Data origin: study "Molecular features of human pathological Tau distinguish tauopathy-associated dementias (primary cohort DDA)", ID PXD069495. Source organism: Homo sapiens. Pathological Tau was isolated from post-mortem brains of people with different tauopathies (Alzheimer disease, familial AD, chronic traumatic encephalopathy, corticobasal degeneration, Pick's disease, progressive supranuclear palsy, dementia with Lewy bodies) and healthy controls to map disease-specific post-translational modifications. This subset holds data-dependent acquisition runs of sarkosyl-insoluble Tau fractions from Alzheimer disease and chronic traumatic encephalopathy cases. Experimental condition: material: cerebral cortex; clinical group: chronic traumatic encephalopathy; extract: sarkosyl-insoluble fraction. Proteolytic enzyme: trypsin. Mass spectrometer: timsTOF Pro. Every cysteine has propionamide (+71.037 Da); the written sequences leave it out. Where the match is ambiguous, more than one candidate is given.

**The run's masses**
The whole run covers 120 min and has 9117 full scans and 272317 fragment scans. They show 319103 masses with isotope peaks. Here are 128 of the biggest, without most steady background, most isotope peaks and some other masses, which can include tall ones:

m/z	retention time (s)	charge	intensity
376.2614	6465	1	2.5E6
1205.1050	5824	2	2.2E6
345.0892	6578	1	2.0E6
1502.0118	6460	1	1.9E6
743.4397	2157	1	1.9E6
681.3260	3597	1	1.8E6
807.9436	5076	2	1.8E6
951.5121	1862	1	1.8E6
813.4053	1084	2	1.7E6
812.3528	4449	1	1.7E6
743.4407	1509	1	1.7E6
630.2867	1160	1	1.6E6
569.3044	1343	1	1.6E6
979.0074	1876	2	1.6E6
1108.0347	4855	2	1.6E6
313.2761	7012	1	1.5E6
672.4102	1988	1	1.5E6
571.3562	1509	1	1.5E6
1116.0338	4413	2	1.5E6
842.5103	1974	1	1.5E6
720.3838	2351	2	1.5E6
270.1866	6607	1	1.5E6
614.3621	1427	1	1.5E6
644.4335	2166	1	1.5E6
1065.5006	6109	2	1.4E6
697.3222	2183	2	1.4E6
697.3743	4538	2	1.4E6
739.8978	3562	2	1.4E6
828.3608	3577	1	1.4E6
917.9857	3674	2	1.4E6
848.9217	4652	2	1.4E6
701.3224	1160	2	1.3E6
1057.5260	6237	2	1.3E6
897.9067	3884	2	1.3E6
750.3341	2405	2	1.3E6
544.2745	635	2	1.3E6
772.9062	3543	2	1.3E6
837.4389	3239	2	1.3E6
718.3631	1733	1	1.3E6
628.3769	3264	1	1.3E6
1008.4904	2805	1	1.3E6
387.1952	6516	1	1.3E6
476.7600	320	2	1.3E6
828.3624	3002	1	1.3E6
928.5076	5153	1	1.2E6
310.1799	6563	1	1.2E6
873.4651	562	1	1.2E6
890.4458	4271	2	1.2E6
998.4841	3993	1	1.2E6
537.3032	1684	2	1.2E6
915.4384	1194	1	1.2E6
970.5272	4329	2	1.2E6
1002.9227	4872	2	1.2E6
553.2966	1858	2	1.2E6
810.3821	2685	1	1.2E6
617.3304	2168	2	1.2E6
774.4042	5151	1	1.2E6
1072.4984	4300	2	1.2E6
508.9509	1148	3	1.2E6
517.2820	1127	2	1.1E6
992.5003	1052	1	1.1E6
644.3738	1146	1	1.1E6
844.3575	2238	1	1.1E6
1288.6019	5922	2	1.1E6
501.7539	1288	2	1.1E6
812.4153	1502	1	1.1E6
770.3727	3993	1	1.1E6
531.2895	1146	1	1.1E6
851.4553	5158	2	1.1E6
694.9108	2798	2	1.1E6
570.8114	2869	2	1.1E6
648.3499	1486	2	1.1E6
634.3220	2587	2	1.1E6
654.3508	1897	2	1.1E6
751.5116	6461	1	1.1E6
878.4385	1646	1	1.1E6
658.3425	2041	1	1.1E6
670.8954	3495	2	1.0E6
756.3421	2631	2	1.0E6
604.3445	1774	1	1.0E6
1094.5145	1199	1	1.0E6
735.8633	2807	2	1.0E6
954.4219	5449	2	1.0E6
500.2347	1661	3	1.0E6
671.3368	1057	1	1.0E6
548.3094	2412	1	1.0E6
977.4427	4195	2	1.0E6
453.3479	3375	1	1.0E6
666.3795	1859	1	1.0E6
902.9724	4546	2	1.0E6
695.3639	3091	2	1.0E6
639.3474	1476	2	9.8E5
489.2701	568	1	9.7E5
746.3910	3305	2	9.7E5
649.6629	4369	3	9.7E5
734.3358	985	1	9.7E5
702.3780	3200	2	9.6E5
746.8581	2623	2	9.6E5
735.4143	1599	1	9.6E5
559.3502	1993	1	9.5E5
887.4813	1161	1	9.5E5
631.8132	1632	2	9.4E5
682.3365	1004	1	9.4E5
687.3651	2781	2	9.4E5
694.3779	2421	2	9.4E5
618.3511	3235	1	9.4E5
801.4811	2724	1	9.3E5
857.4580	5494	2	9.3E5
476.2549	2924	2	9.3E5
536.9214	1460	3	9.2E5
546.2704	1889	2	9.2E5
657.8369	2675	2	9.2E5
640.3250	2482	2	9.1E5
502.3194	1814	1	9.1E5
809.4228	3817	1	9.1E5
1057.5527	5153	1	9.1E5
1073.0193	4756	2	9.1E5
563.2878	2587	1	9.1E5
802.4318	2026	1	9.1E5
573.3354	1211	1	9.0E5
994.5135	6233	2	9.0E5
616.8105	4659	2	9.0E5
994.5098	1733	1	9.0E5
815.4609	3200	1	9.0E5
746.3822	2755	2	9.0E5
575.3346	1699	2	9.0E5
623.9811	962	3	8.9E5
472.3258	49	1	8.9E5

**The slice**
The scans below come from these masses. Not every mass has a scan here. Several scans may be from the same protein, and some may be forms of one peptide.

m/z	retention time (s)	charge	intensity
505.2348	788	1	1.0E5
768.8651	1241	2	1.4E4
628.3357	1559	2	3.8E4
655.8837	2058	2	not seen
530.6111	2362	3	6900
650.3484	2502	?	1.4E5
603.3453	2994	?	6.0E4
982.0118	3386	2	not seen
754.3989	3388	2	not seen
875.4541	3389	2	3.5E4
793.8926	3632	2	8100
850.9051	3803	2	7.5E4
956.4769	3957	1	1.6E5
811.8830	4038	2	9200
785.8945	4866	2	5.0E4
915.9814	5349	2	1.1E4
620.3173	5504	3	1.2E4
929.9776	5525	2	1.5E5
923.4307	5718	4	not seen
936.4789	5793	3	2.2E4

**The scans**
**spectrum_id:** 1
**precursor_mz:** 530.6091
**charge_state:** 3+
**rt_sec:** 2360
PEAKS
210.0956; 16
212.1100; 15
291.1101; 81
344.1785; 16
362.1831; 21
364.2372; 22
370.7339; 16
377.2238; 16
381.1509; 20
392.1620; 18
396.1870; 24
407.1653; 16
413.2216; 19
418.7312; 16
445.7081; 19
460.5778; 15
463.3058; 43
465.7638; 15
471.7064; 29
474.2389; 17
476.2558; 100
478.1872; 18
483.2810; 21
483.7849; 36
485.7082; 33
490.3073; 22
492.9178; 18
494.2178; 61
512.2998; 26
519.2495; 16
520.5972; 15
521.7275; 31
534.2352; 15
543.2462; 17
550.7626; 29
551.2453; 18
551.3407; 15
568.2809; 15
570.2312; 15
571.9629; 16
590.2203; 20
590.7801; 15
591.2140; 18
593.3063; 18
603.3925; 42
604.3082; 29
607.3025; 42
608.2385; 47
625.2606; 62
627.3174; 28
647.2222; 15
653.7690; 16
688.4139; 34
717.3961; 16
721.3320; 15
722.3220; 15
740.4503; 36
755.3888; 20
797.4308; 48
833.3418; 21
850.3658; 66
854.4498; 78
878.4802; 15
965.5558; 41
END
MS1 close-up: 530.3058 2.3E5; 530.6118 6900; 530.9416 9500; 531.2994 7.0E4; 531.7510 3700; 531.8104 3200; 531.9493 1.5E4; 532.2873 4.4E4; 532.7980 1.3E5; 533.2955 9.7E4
Proposed sequence: NPNT[Dehydrated]SEPQHLLVMK (outside chance); alternatively NPNTS[Dehydrated]EPQHLLVMK (outside chance); alternatively NPNTSE[Dehydrated]PQHLLVMK (outside chance)
The peaks do not settle the modification site.
Source protein: Sodium/potassium-transporting ATPase subunit alpha-1 (ATP1A1, P05023), if the peptide is right
Explained peaks (top candidate): 364.2372 HLL internal; 370.7339 y6²⁺; 377.2238 y3; 392.1620 b4-NH3; 463.3058 HLLV internal; 483.2810 y8²⁺; 485.7082 b9-NH3²⁺; 490.3073 y4; 494.2178 b9²⁺; 550.7626 b10²⁺; 603.3925 y5; 607.3025 b11²⁺; 608.2385 b6-NH3; 625.2606 b6; 688.4139 PQHLLV internal; 722.3220 b7; 740.4503 y6; 833.3418 b8-NH3; 850.3658 b8; 965.5558 y8

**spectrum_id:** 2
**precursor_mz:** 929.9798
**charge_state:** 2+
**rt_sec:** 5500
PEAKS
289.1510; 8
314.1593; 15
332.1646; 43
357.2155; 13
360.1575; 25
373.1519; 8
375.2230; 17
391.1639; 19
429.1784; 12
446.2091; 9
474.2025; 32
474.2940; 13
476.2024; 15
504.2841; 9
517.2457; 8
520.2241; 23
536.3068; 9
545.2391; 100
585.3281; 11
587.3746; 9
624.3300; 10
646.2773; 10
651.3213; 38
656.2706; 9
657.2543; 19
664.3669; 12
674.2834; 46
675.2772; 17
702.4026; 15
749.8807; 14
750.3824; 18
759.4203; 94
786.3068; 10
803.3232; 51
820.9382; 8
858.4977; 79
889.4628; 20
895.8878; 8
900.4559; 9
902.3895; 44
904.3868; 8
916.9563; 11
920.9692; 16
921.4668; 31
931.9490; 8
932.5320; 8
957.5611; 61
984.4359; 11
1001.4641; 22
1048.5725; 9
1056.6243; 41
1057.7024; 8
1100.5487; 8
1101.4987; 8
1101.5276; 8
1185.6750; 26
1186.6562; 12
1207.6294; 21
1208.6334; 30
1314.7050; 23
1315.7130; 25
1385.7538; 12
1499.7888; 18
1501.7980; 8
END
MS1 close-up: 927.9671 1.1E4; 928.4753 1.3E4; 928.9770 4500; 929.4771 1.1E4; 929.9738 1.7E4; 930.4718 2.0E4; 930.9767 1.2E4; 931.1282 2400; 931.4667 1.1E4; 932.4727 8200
Proposed sequence: [Formyl]-MSINAEEVVVGDLVEVK (favoured); alternatively MS[Formyl]INAEEVVVGDLVEVK (outside chance)
The peaks do not settle the modification site.
Source protein: Sodium/potassium-transporting ATPase subunit alpha-1 (ATP1A1, P05023)
Explained peaks (top candidate): 332.1646 a3; 357.2155 y3-H2O; 360.1575 b3; 375.2230 y3; 446.2091 a4; 474.2025 b4; 474.2940 y4; 517.2457 a5; 545.2391 b5; 587.3746 y5; 656.2706 b6-H2O; 657.2543 b6-NH3; 674.2834 b6; 702.4026 y6; 759.4203 y7; 786.3068 b7-NH3; 803.3232 b7; 858.4977 y8; 902.3895 b8; 920.9692 p-H2O²⁺; 921.4668 p-NH3²⁺; 957.5611 y9; 984.4359 b9-NH3; 1001.4641 b9; 1056.6243 y10; 1185.6750 y11; 1314.7050 y12; 1315.7130 y12 isotope; 1385.7538 y13; 1499.7888 y14

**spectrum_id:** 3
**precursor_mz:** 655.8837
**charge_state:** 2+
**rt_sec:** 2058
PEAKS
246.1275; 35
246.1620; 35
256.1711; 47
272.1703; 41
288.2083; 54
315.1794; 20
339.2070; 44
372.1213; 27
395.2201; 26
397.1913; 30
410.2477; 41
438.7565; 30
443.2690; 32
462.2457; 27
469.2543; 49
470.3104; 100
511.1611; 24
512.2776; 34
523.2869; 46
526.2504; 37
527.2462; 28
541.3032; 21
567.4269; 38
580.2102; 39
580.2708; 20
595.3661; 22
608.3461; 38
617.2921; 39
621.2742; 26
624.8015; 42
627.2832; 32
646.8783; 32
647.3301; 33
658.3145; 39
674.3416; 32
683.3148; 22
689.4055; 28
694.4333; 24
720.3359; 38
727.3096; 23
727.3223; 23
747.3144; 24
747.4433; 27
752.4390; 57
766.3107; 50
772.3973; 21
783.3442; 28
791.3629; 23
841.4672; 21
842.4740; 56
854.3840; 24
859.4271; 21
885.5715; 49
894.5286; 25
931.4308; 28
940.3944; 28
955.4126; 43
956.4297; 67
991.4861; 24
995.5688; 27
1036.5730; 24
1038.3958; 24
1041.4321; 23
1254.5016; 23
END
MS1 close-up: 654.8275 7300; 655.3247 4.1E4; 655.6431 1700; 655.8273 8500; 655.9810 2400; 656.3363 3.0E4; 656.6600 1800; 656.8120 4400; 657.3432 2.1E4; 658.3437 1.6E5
Proposed sequence: SLLRPGQAAELR (probable)
Source protein: Dedicator of cytokinesis protein 10 (DOCK10, Q96BY6)
Explained peaks: 288.2083 y2; 438.7565 b9-H2O²⁺; 470.3104 b4; 512.2776 b10²⁺; 541.3032 y5-H2O; 646.8783 p-H2O²⁺; 752.4390 b7; 841.4672 y8; 894.5286 b9

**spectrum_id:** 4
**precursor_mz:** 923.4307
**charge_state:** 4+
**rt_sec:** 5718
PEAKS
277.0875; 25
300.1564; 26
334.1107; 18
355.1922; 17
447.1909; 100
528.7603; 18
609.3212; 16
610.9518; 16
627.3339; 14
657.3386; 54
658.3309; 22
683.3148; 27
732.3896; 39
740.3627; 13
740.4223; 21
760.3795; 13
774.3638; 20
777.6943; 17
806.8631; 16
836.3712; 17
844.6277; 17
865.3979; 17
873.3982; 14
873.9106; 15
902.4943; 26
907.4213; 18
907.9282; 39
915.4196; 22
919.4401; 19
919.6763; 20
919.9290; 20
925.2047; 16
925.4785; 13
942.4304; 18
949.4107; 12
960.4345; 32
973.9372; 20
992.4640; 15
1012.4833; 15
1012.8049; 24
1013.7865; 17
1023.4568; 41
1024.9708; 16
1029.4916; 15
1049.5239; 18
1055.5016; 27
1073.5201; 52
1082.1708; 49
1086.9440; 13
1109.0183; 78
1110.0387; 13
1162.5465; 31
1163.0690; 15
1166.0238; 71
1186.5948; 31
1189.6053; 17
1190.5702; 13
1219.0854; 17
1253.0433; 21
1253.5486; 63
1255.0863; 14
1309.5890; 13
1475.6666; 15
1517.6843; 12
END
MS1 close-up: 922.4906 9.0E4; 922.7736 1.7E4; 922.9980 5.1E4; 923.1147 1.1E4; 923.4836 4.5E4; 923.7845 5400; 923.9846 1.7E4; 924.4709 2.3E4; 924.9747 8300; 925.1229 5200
Proposed sequence: IGEM[Oxidation]PLTDSILCDGLTDAFHNCHM[Oxidation]GITAENVAK (secure)
Source protein: Acetyl-CoA acetyltransferase, cytosolic (ACAT2, Q9BWD1)
Explained peaks: 300.1564 b3; 447.1909 b4; 627.3339 PLTDSI internal; 657.3386 b6; 732.3896 y7; 740.3627 b7-H2O; 777.6943 y21³⁺; 873.3982 b8; 902.4943 y9; 907.4213 p-CH4SO⁴⁺; 915.4196 y16²⁺; 942.4304 b9-H2O; 949.4107 b25³⁺; 960.4345 b9; 1023.4568 y18²⁺; 1049.5239 y10; 1055.5016 b10-H2O; 1073.5201 b10; 1082.1708 y29³⁺; 1109.0183 b20²⁺; 1166.0238 b21²⁺; 1186.5948 b11; 1253.0433 b22²⁺; 1309.5890 y23²⁺; 1475.6666 b13; 1517.6843 y27²⁺

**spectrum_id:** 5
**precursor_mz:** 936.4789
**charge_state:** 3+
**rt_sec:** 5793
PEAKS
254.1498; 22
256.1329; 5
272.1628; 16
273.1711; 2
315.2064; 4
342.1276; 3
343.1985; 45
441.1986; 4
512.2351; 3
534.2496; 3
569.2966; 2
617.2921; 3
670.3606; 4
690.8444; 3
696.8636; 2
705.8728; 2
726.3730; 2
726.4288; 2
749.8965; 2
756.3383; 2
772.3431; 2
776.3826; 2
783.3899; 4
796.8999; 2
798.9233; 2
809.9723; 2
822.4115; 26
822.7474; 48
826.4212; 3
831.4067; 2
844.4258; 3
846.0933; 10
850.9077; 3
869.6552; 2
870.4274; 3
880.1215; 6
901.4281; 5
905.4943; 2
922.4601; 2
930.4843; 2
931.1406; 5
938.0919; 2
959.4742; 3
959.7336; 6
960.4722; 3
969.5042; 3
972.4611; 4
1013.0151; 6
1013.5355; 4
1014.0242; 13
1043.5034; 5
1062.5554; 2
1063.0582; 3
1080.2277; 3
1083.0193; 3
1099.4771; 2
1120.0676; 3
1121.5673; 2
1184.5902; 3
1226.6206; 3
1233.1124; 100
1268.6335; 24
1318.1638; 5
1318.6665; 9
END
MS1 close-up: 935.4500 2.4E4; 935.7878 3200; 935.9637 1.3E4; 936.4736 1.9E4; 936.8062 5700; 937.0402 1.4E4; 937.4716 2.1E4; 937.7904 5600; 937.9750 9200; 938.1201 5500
Proposed sequence: ATVAPEDVSEVIFGHVLAAGCGQNPVR (secure)
Source protein: Acetyl-CoA acetyltransferase, cytosolic (ACAT2, Q9BWD1)
Explained peaks: 254.1498 b3-H2O; 272.1628 b3; 342.1276 PED internal; 343.1985 b4; 441.1986 PEDV internal; 569.2966 b6; 670.3606 y6; 696.8636 y13²⁺; 783.3899 b8; 826.4212 b16²⁺; 846.0933 y24³⁺; 870.4274 b9; 901.4281 y8; 930.4843 p-H2O³⁺; 969.5042 y18²⁺; 972.4611 y9; 1013.0151 y19²⁺; 1043.5034 y10; 1062.5554 y20²⁺; 1063.0582 y20²⁺ isotope; 1120.0676 y21²⁺; 1184.5902 y22²⁺; 1233.1124 y23²⁺; 1268.6335 y24²⁺; 1318.1638 y25²⁺; 1318.6665 y25²⁺ isotope

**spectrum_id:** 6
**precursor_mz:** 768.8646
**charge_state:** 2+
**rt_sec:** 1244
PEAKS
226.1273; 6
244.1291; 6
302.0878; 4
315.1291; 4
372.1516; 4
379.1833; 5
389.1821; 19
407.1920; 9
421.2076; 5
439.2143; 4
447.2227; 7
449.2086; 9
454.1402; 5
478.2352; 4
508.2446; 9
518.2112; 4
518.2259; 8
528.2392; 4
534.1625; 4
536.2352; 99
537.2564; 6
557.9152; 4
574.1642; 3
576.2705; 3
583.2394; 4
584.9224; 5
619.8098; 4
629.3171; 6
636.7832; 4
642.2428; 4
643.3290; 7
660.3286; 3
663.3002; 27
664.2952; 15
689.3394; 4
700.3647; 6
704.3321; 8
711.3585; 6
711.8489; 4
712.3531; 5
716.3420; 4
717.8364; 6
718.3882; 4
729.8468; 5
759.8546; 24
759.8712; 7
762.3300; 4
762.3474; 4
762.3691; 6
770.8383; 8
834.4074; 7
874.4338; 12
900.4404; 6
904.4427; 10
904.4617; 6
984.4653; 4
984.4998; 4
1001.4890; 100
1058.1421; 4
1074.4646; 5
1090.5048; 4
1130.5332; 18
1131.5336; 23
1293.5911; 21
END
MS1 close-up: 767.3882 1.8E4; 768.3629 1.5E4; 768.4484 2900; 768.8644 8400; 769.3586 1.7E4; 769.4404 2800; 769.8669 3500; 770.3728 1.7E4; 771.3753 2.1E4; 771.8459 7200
Proposed sequence: DKYEPAAVSEQGDK (secure)
Source protein: Sodium/potassium-transporting ATPase subunit alpha-1 (ATP1A1, P05023)
Explained peaks: 244.1291 b2; 315.1291 EQG internal; 379.1833 b7-H2O²⁺; 389.1821 b3-H2O; 407.1920 b3; 421.2076 KYE internal; 447.2227 y4; 508.2446 a4; 518.2259 b4-H2O; 536.2352 b4; 576.2705 y5; 663.3002 y6; 704.3321 b6; 711.3585 y13²⁺; 759.8546 p-H2O²⁺; 762.3691 y7; 874.4338 b8; 904.4427 y9; 984.4653 y10-NH3; 1001.4890 y10; 1090.5048 b10; 1130.5332 y11; 1131.5336 y11 isotope; 1293.5911 y12

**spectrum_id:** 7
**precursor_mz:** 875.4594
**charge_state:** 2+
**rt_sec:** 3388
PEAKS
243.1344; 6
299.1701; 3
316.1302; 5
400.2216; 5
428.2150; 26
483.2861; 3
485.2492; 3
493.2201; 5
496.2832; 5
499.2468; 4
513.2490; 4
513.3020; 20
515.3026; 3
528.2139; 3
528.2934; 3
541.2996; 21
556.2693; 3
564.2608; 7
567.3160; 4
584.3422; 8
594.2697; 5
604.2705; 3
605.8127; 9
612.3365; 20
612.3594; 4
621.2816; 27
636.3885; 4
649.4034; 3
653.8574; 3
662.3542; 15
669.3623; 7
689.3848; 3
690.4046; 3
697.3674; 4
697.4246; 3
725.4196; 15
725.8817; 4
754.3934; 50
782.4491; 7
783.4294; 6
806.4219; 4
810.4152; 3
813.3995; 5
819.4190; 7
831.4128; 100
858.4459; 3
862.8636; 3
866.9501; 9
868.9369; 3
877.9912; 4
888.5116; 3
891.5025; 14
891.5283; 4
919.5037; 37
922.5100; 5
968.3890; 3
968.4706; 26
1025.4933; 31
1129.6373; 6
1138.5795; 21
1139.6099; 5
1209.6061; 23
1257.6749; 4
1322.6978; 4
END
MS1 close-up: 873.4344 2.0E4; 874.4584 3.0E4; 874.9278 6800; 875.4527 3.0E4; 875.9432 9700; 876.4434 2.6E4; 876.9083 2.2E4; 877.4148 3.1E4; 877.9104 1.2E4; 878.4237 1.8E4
Proposed sequence: IEGGAIALGHPLGASGCR (secure)
Source protein: Acetyl-CoA acetyltransferase, cytosolic (ACAT2, Q9BWD1)
Explained peaks: 243.1344 b2; 299.1701 GGAI internal; 400.2216 a5; 428.2150 b5; 493.2201 y4; 513.2490 y10²⁺; 513.3020 a6; 541.2996 b6; 564.2608 y5; 584.3422 a7; 612.3365 b7; 621.2816 y6; 697.3674 y14²⁺; 697.4246 a8; 725.4196 b8; 725.8817 y15²⁺; 754.3934 y16²⁺; 782.4491 b9; 813.3995 y8-H2O; 831.4128 y8; 866.9501 p-NH3²⁺; 891.5025 a10; 919.5037 b10; 968.4706 y9; 1025.4933 y10; 1129.6373 b12; 1138.5795 y11; 1209.6061 y12; 1322.6978 y13

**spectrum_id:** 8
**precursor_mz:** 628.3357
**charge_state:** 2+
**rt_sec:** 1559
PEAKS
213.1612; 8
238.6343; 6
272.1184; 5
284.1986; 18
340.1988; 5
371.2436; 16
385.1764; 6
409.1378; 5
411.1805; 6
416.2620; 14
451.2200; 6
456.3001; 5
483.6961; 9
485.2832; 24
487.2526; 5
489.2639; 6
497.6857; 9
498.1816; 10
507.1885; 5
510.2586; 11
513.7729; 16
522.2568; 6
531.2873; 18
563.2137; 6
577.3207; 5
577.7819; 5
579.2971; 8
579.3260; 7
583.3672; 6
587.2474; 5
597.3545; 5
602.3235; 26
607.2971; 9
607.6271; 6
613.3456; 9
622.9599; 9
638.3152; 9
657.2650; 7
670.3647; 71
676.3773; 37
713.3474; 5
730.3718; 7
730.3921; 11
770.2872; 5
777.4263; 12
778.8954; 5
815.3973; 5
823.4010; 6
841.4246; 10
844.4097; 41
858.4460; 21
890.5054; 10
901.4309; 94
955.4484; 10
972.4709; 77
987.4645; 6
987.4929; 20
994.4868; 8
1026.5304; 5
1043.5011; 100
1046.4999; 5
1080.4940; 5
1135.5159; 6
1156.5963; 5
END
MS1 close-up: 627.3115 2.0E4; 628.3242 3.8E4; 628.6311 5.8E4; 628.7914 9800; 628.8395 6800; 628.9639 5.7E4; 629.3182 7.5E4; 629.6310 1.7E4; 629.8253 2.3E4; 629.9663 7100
Compared with scan 5, the neutral mass is about 1551.76 Da lighter. The peaks in common include that scan's y6, y8, y9 and y10.
Proposed sequence: VLAAGCGQNPVR (secure)
Source protein: Acetyl-CoA acetyltransferase, cytosolic (ACAT2, Q9BWD1)
Explained peaks: 213.1612 b2; 284.1986 b3; 371.2436 y3; 451.2200 y8²⁺; 485.2832 y4; 522.2568 y10²⁺; 613.3456 y5; 670.3647 y6; 844.4097 y7; 901.4309 y8; 955.4484 y9-NH3; 972.4709 y9; 1043.5011 y10; 1156.5963 y11

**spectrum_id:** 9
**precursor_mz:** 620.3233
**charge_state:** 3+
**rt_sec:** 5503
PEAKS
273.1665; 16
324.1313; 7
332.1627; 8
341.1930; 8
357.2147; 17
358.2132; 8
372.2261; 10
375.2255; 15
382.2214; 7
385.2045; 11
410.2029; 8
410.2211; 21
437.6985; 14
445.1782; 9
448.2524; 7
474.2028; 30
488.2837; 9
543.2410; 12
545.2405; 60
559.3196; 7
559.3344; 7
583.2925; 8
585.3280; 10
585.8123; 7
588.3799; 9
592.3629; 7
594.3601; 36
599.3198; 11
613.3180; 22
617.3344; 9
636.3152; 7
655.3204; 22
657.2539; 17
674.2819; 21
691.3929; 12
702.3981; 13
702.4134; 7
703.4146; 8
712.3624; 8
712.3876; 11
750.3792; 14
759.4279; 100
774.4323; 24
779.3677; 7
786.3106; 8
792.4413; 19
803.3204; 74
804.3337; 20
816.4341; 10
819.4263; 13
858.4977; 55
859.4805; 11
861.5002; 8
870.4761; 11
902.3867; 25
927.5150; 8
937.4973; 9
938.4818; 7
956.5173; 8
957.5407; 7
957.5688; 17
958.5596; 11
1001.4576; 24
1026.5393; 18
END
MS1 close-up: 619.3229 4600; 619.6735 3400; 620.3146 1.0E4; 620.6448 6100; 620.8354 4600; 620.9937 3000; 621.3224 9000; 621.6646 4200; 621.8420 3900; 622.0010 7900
Proposed sequence: [Formyl]-MSINAEEVVVGDLVEVK (favoured); alternatively MS[Formyl]INAEEVVVGDLVEVK (outside chance)
The peaks do not settle the modification site.
Source protein: Sodium/potassium-transporting ATPase subunit alpha-1 (ATP1A1, P05023)
Explained peaks (top candidate): 332.1627 a3; 357.2147 y3-H2O; 375.2255 y3; 474.2028 b4; 545.2405 b5; 657.2539 b6-NH3; 674.2819 b6; 702.3981 y6; 759.4279 y7; 786.3106 b7-NH3; 803.3204 b7; 858.4977 y8; 902.3867 b8; 957.5688 y9; 1001.4576 b9

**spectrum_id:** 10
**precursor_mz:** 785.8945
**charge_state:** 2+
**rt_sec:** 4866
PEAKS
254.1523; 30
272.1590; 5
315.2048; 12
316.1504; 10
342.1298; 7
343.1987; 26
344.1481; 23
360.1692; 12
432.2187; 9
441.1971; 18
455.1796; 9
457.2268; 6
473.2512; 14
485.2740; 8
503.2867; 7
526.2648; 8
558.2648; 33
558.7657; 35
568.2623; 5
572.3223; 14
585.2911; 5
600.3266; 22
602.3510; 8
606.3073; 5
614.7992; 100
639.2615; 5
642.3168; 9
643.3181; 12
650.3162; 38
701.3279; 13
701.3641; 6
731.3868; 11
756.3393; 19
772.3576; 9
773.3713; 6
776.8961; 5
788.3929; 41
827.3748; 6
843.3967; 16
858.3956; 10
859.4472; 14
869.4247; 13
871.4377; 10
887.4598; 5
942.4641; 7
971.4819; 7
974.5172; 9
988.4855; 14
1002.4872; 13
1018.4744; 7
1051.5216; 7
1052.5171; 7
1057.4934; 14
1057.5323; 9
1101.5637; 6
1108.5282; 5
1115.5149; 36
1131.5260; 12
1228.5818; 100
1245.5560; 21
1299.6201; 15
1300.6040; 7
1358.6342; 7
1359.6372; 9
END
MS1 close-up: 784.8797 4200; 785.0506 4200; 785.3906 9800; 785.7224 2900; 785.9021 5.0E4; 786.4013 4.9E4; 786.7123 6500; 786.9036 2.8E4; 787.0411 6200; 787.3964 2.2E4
Compared with scan 5, the neutral mass is about 1236.64 Da lighter. Recurring here: scan 5's b3 and b4. Moved by the same mass, divided by the ion's charge: scan 5's y23²⁺ to 614.7992 (y11²⁺ here), y24²⁺ to 650.3162 (y12²⁺ here).
Proposed sequence: ATVAPEDVSEVIFGH (secure)
Source protein: Acetyl-CoA acetyltransferase, cytosolic (ACAT2, Q9BWD1)
Explained peaks: 254.1523 b3-H2O; 272.1590 b3; 315.2048 a4; 316.1504 VSE internal; 342.1298 PED internal; 343.1987 b4; 344.1481 EDV internal; 360.1692 y3; 441.1971 PEDV internal; 473.2512 y4; 572.3223 y5; 614.7992 y11²⁺; 650.3162 y12²⁺; 701.3641 y6; 776.8961 p-H2O²⁺; 788.3929 y7; 887.4598 y8; 1002.4872 y9; 1131.5260 y10; 1228.5818 y11; 1299.6201 y12

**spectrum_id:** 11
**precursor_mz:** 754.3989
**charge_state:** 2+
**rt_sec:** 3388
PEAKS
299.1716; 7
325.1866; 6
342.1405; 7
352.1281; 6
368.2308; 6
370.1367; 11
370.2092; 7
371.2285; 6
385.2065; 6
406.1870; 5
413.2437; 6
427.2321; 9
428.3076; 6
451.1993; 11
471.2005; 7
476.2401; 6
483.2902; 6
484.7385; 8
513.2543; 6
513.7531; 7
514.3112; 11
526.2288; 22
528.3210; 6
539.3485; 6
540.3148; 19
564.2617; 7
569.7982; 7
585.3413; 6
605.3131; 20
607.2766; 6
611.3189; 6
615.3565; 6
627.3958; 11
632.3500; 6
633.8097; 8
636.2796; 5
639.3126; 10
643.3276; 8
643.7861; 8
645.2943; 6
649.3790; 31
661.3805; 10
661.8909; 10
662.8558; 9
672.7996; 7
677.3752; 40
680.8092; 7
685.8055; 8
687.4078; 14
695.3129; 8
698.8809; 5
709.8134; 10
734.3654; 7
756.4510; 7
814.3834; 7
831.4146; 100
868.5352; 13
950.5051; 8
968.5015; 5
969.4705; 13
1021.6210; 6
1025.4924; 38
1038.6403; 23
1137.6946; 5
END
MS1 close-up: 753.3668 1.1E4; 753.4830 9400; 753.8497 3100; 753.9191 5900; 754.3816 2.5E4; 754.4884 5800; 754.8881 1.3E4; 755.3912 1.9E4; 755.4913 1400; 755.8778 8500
Against scan 7, this peptide measures about 242.12 Da lighter. The peaks in common include scan 7's y5, y8, y10 and y10²⁺. Moved by the same mass: that scan's b6 to 299.1716 (b4 here), b7 to 370.2092 (b5 here), b8 to 483.2902 (b6 here), b9 to 540.3148 (b7 here), b10 to 677.3752 (b8 here).
Proposed sequence: GGAIALGHPLGASGCR (secure)
Source protein: Acetyl-CoA acetyltransferase, cytosolic (ACAT2, Q9BWD1)
Explained peaks: 299.1716 b4; 370.2092 b5; 406.1870 y3; 483.2902 b6; 484.7385 y9²⁺; 513.2543 y10²⁺; 513.7531 y10²⁺ isotope; 540.3148 b7; 564.2617 y5; 569.7982 y11²⁺; 605.3131 y12²⁺; 649.3790 a8; 677.3752 b8; 734.3654 y7; 814.3834 y8-NH3; 831.4146 y8; 1025.4924 y10

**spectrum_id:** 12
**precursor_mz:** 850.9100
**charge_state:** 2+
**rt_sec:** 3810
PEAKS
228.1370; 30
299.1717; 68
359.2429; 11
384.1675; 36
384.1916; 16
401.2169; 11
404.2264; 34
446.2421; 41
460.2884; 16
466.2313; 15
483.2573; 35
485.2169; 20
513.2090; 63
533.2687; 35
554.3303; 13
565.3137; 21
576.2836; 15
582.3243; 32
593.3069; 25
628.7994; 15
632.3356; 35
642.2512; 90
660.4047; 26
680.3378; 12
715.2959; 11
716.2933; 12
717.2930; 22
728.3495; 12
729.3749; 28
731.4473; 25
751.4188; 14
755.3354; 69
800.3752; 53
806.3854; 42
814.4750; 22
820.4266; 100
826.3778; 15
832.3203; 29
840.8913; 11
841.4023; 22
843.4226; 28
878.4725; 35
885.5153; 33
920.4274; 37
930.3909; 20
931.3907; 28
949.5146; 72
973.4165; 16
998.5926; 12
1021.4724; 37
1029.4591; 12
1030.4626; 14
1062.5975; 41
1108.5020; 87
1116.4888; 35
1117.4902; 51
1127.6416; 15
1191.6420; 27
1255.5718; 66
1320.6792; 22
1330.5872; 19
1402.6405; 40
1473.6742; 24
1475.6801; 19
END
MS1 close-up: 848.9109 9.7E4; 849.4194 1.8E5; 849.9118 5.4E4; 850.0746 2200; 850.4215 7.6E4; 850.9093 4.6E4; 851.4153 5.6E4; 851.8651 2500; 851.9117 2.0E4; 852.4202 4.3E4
Proposed sequence: NIAFFSTNCVEGTAR (secure)
Source protein: Sodium/potassium-transporting ATPase subunit alpha-1 (ATP1A1, P05023)
Explained peaks: 228.1370 b2; 299.1717 b3; 404.2264 y4; 446.2421 b4; 533.2687 y5; 565.3137 a5; 576.2836 b5-NH3; 593.3069 b5; 632.3356 y6; 680.3378 b6; 806.3854 y7; 920.4274 y8; 1021.4724 y9; 1108.5020 y10; 1255.5718 y11; 1402.6405 y12; 1473.6742 y13

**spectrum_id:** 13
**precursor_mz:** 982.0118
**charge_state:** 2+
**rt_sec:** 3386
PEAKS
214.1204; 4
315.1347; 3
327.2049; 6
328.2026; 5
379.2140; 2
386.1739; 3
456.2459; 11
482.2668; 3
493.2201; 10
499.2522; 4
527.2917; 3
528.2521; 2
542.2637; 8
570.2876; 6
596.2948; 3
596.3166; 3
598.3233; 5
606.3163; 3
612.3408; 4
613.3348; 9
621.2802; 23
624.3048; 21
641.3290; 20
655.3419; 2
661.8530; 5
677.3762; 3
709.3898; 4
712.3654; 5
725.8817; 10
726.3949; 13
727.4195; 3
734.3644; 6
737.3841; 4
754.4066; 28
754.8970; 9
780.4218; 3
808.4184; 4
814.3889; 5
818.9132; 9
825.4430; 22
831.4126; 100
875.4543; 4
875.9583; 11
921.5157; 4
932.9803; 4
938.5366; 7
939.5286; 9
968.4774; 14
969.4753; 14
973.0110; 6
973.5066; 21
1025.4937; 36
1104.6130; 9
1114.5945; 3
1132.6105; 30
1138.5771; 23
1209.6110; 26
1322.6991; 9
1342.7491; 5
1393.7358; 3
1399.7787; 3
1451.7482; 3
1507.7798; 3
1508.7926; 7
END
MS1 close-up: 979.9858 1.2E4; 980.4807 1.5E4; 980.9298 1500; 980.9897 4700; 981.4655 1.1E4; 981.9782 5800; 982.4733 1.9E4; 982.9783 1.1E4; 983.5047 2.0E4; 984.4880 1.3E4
Compared with scan 7, this peptide measures about 213.10 Da heavier. The peaks in common include scan 7's y6, y8, y9, y10, y11, y12, y13 and y15²⁺. Moved by the same mass: that scan's b2 to 456.2459 (b4 here), b5 to 641.3290 (b7 here), b6 to 754.4066 (b8 here), b7 to 825.4430 (b9 here), b8 to 938.5366 (b10 here).
Proposed sequence: VNIEGGAIALGHPLGASGCR (secure)
Source protein: Acetyl-CoA acetyltransferase, cytosolic (ACAT2, Q9BWD1)
Explained peaks: 214.1204 b2; 327.2049 b3; 456.2459 b4; 493.2201 y4; 570.2876 b6; 621.2802 y6; 624.3048 b7-NH3; 641.3290 b7; 661.8530 y13²⁺; 725.8817 y15²⁺; 734.3644 y7; 737.3841 b8-NH3; 754.4066 b8; 808.4184 b9-NH3; 814.3889 y8-NH3; 818.9132 y17²⁺; 825.4430 b9; 831.4126 y8; 875.4543 y18²⁺; 921.5157 b10-NH3; 938.5366 b10; 968.4774 y9; 969.4753 y9 isotope; 973.0110 p-H2O²⁺; 973.5066 p-NH3²⁺; 1025.4937 y10; 1104.6130 a12; 1114.5945 b12-H2O; 1132.6105 b12; 1138.5771 y11; 1209.6110 y12; 1322.6991 y13; 1342.7491 b14; 1393.7358 y14; 1399.7787 b15; 1507.7798 y16

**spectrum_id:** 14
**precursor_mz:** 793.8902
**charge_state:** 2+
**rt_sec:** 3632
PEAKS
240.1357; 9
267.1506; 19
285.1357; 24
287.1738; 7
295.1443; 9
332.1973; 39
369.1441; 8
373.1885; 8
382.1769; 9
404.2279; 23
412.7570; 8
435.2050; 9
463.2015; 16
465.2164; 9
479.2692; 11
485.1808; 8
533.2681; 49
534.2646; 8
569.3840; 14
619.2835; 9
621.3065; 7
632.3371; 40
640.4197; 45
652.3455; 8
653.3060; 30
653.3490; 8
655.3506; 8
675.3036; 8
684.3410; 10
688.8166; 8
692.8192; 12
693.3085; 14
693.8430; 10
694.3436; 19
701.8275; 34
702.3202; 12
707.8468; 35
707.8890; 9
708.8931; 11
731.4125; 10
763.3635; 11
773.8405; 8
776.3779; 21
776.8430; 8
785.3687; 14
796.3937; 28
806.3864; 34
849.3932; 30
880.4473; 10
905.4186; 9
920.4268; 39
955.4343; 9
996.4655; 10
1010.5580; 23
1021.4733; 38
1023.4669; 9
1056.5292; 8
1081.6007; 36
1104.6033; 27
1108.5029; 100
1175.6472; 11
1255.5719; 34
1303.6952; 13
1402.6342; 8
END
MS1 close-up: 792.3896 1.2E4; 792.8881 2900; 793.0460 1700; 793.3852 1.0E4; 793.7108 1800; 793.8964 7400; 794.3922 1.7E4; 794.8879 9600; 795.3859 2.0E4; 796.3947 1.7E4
Against scan 12, this peptide measures about 114.04 Da lighter. The peaks in common include scan 12's y5, y6, y7, y8, y9, y10, y11 and y12. Shifted by that mass: scan 12's b4 to 332.1973 (b3 here), b5 to 479.2692 (b4 here).
Proposed sequence: IAFFSTNCVEGTAR (secure)
Source protein: Sodium/potassium-transporting ATPase subunit alpha-1 (ATP1A1, P05023)
Explained peaks: 267.1506 FF-CO internal; 295.1443 FF internal; 332.1973 b3; 382.1769 FFS internal; 404.2279 y4; 479.2692 b4; 533.2681 y5; 619.2835 y11-H2O²⁺; 632.3371 y6; 692.8192 y12-H2O²⁺; 693.3085 y12-NH3²⁺; 701.8275 y12²⁺; 785.3687 p-NH3²⁺; 806.3864 y7; 920.4268 y8; 955.4343 b8; 1021.4733 y9; 1108.5029 y10; 1255.5719 y11; 1402.6342 y12

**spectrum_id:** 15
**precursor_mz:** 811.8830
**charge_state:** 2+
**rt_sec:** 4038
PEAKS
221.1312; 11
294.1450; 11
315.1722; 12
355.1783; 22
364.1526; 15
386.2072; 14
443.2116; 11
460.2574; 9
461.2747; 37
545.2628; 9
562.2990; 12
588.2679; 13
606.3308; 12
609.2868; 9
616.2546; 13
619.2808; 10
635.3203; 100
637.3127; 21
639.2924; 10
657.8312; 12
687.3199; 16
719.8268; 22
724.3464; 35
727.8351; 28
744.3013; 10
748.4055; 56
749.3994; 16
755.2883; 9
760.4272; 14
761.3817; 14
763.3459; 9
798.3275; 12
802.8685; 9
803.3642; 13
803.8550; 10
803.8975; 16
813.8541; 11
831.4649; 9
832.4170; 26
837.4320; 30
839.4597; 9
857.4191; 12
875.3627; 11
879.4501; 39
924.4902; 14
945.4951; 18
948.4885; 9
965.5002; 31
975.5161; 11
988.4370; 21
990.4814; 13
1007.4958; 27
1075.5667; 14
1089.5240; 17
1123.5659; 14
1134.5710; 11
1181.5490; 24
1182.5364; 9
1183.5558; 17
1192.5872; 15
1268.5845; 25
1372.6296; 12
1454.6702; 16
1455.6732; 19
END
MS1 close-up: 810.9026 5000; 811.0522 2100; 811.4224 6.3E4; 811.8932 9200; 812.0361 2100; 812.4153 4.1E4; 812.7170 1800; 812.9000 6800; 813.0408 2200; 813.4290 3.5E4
Proposed sequence: PAWSCQMICGSGLK (secure)
Source protein: Acetyl-CoA acetyltransferase, cytosolic (ACAT2, Q9BWD1)
Explained peaks: 355.1783 b3; 461.2747 y5; 616.2546 b5; 635.3203 y6; 727.8351 y12²⁺; 744.3013 b6; 748.4055 y7; 763.3459 y13²⁺; 802.8685 p-H2O²⁺; 803.3642 p-NH3²⁺; 875.3627 b7; 879.4501 y8; 988.4370 b8; 990.4814 y9-NH3; 1007.4958 y9; 1181.5490 y10; 1268.5845 y11; 1454.6702 y12; 1455.6732 y12 isotope

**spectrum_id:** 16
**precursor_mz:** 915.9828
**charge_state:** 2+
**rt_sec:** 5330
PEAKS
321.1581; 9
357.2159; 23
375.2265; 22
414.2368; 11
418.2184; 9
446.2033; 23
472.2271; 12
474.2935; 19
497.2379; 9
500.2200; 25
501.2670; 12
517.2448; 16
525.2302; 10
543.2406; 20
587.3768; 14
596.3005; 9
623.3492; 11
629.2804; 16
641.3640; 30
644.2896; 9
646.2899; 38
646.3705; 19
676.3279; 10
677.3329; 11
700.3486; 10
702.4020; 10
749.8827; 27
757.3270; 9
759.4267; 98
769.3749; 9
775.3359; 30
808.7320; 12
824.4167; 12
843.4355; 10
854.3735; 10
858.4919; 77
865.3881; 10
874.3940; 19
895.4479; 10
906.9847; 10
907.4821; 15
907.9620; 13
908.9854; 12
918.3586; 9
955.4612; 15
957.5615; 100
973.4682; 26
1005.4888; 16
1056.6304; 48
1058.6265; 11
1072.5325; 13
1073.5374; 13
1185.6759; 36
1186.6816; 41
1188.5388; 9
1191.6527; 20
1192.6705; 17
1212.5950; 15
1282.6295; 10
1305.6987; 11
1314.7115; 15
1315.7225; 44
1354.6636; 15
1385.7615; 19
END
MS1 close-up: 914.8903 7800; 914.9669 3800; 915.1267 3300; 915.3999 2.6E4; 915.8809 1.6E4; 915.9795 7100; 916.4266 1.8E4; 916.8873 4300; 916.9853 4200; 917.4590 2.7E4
Proposed sequence: MSINAEEVVVGDLVEVK (secure)
Source protein: Sodium/potassium-transporting ATPase subunit alpha-1 (ATP1A1, P05023)
Explained peaks: 357.2159 y3-H2O; 375.2265 y3; 446.2033 b4; 474.2935 y4; 500.2200 b5-NH3; 517.2448 b5; 587.3768 y5; 646.2899 b6; 702.4020 y6; 757.3270 b7-H2O; 759.4267 y7; 775.3359 b7; 858.4919 y8; 874.3940 b8; 906.9847 p-H2O²⁺; 907.4821 p-NH3²⁺; 955.4612 b9-H2O; 957.5615 y9; 973.4682 b9; 1056.6304 y10; 1072.5325 b10; 1073.5374 b10 isotope; 1185.6759 y11; 1186.6816 y11 isotope; 1314.7115 y12; 1385.7615 y13

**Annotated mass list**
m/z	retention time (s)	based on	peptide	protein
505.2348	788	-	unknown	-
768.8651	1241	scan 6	DKYEPAAVSEQGDK	ATP1A1
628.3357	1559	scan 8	VLAAGCGQNPVR	ACAT2
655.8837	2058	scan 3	SLLRPGQAAELR	DOCK10
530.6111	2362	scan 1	NPNT[Dehydrated]SEPQHLLVMK (only a guess)	ATP1A1, if the peptide is right
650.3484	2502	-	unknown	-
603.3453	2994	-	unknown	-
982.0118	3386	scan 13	VNIEGGAIALGHPLGASGCR	ACAT2
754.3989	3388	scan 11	GGAIALGHPLGASGCR	ACAT2
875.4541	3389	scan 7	IEGGAIALGHPLGASGCR	ACAT2
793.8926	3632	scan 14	IAFFSTNCVEGTAR	ATP1A1
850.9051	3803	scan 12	NIAFFSTNCVEGTAR	ATP1A1
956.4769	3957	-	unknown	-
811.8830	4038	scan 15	PAWSCQMICGSGLK	ACAT2
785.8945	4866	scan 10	ATVAPEDVSEVIFGH	ACAT2
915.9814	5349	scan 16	MSINAEEVVVGDLVEVK	ATP1A1
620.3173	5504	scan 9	[Formyl]-MSINAEEVVVGDLVEVK (site uncertain)	ATP1A1
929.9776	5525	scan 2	[Formyl]-MSINAEEVVVGDLVEVK (site uncertain)	ATP1A1
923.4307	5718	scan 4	IGEM[Oxidation]PLTDSILCDGLTDAFHNCHM[Oxidation]GITAENVAK	ACAT2
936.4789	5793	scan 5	ATVAPEDVSEVIFGHVLAAGCGQNPVR	ACAT2

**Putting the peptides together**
- Scans 2, 6, 9, 12, 14 and 16: 4 peptides of Sodium/potassium-transporting ATPase subunit alpha-1 (ATP1A1, P05023). These scans cover residues 8-21, 178-194 and 241-255 of its 1023 residues. Scan 1 may belong here too.
- Scans 4, 5, 7, 8, 10, 11, 13 and 15: 8 peptides of Acetyl-CoA acetyltransferase, cytosolic (ACAT2, Q9BWD1). These scans cover residues 45-71, 84-97, 137-169 and 342-361 of its 397 residues.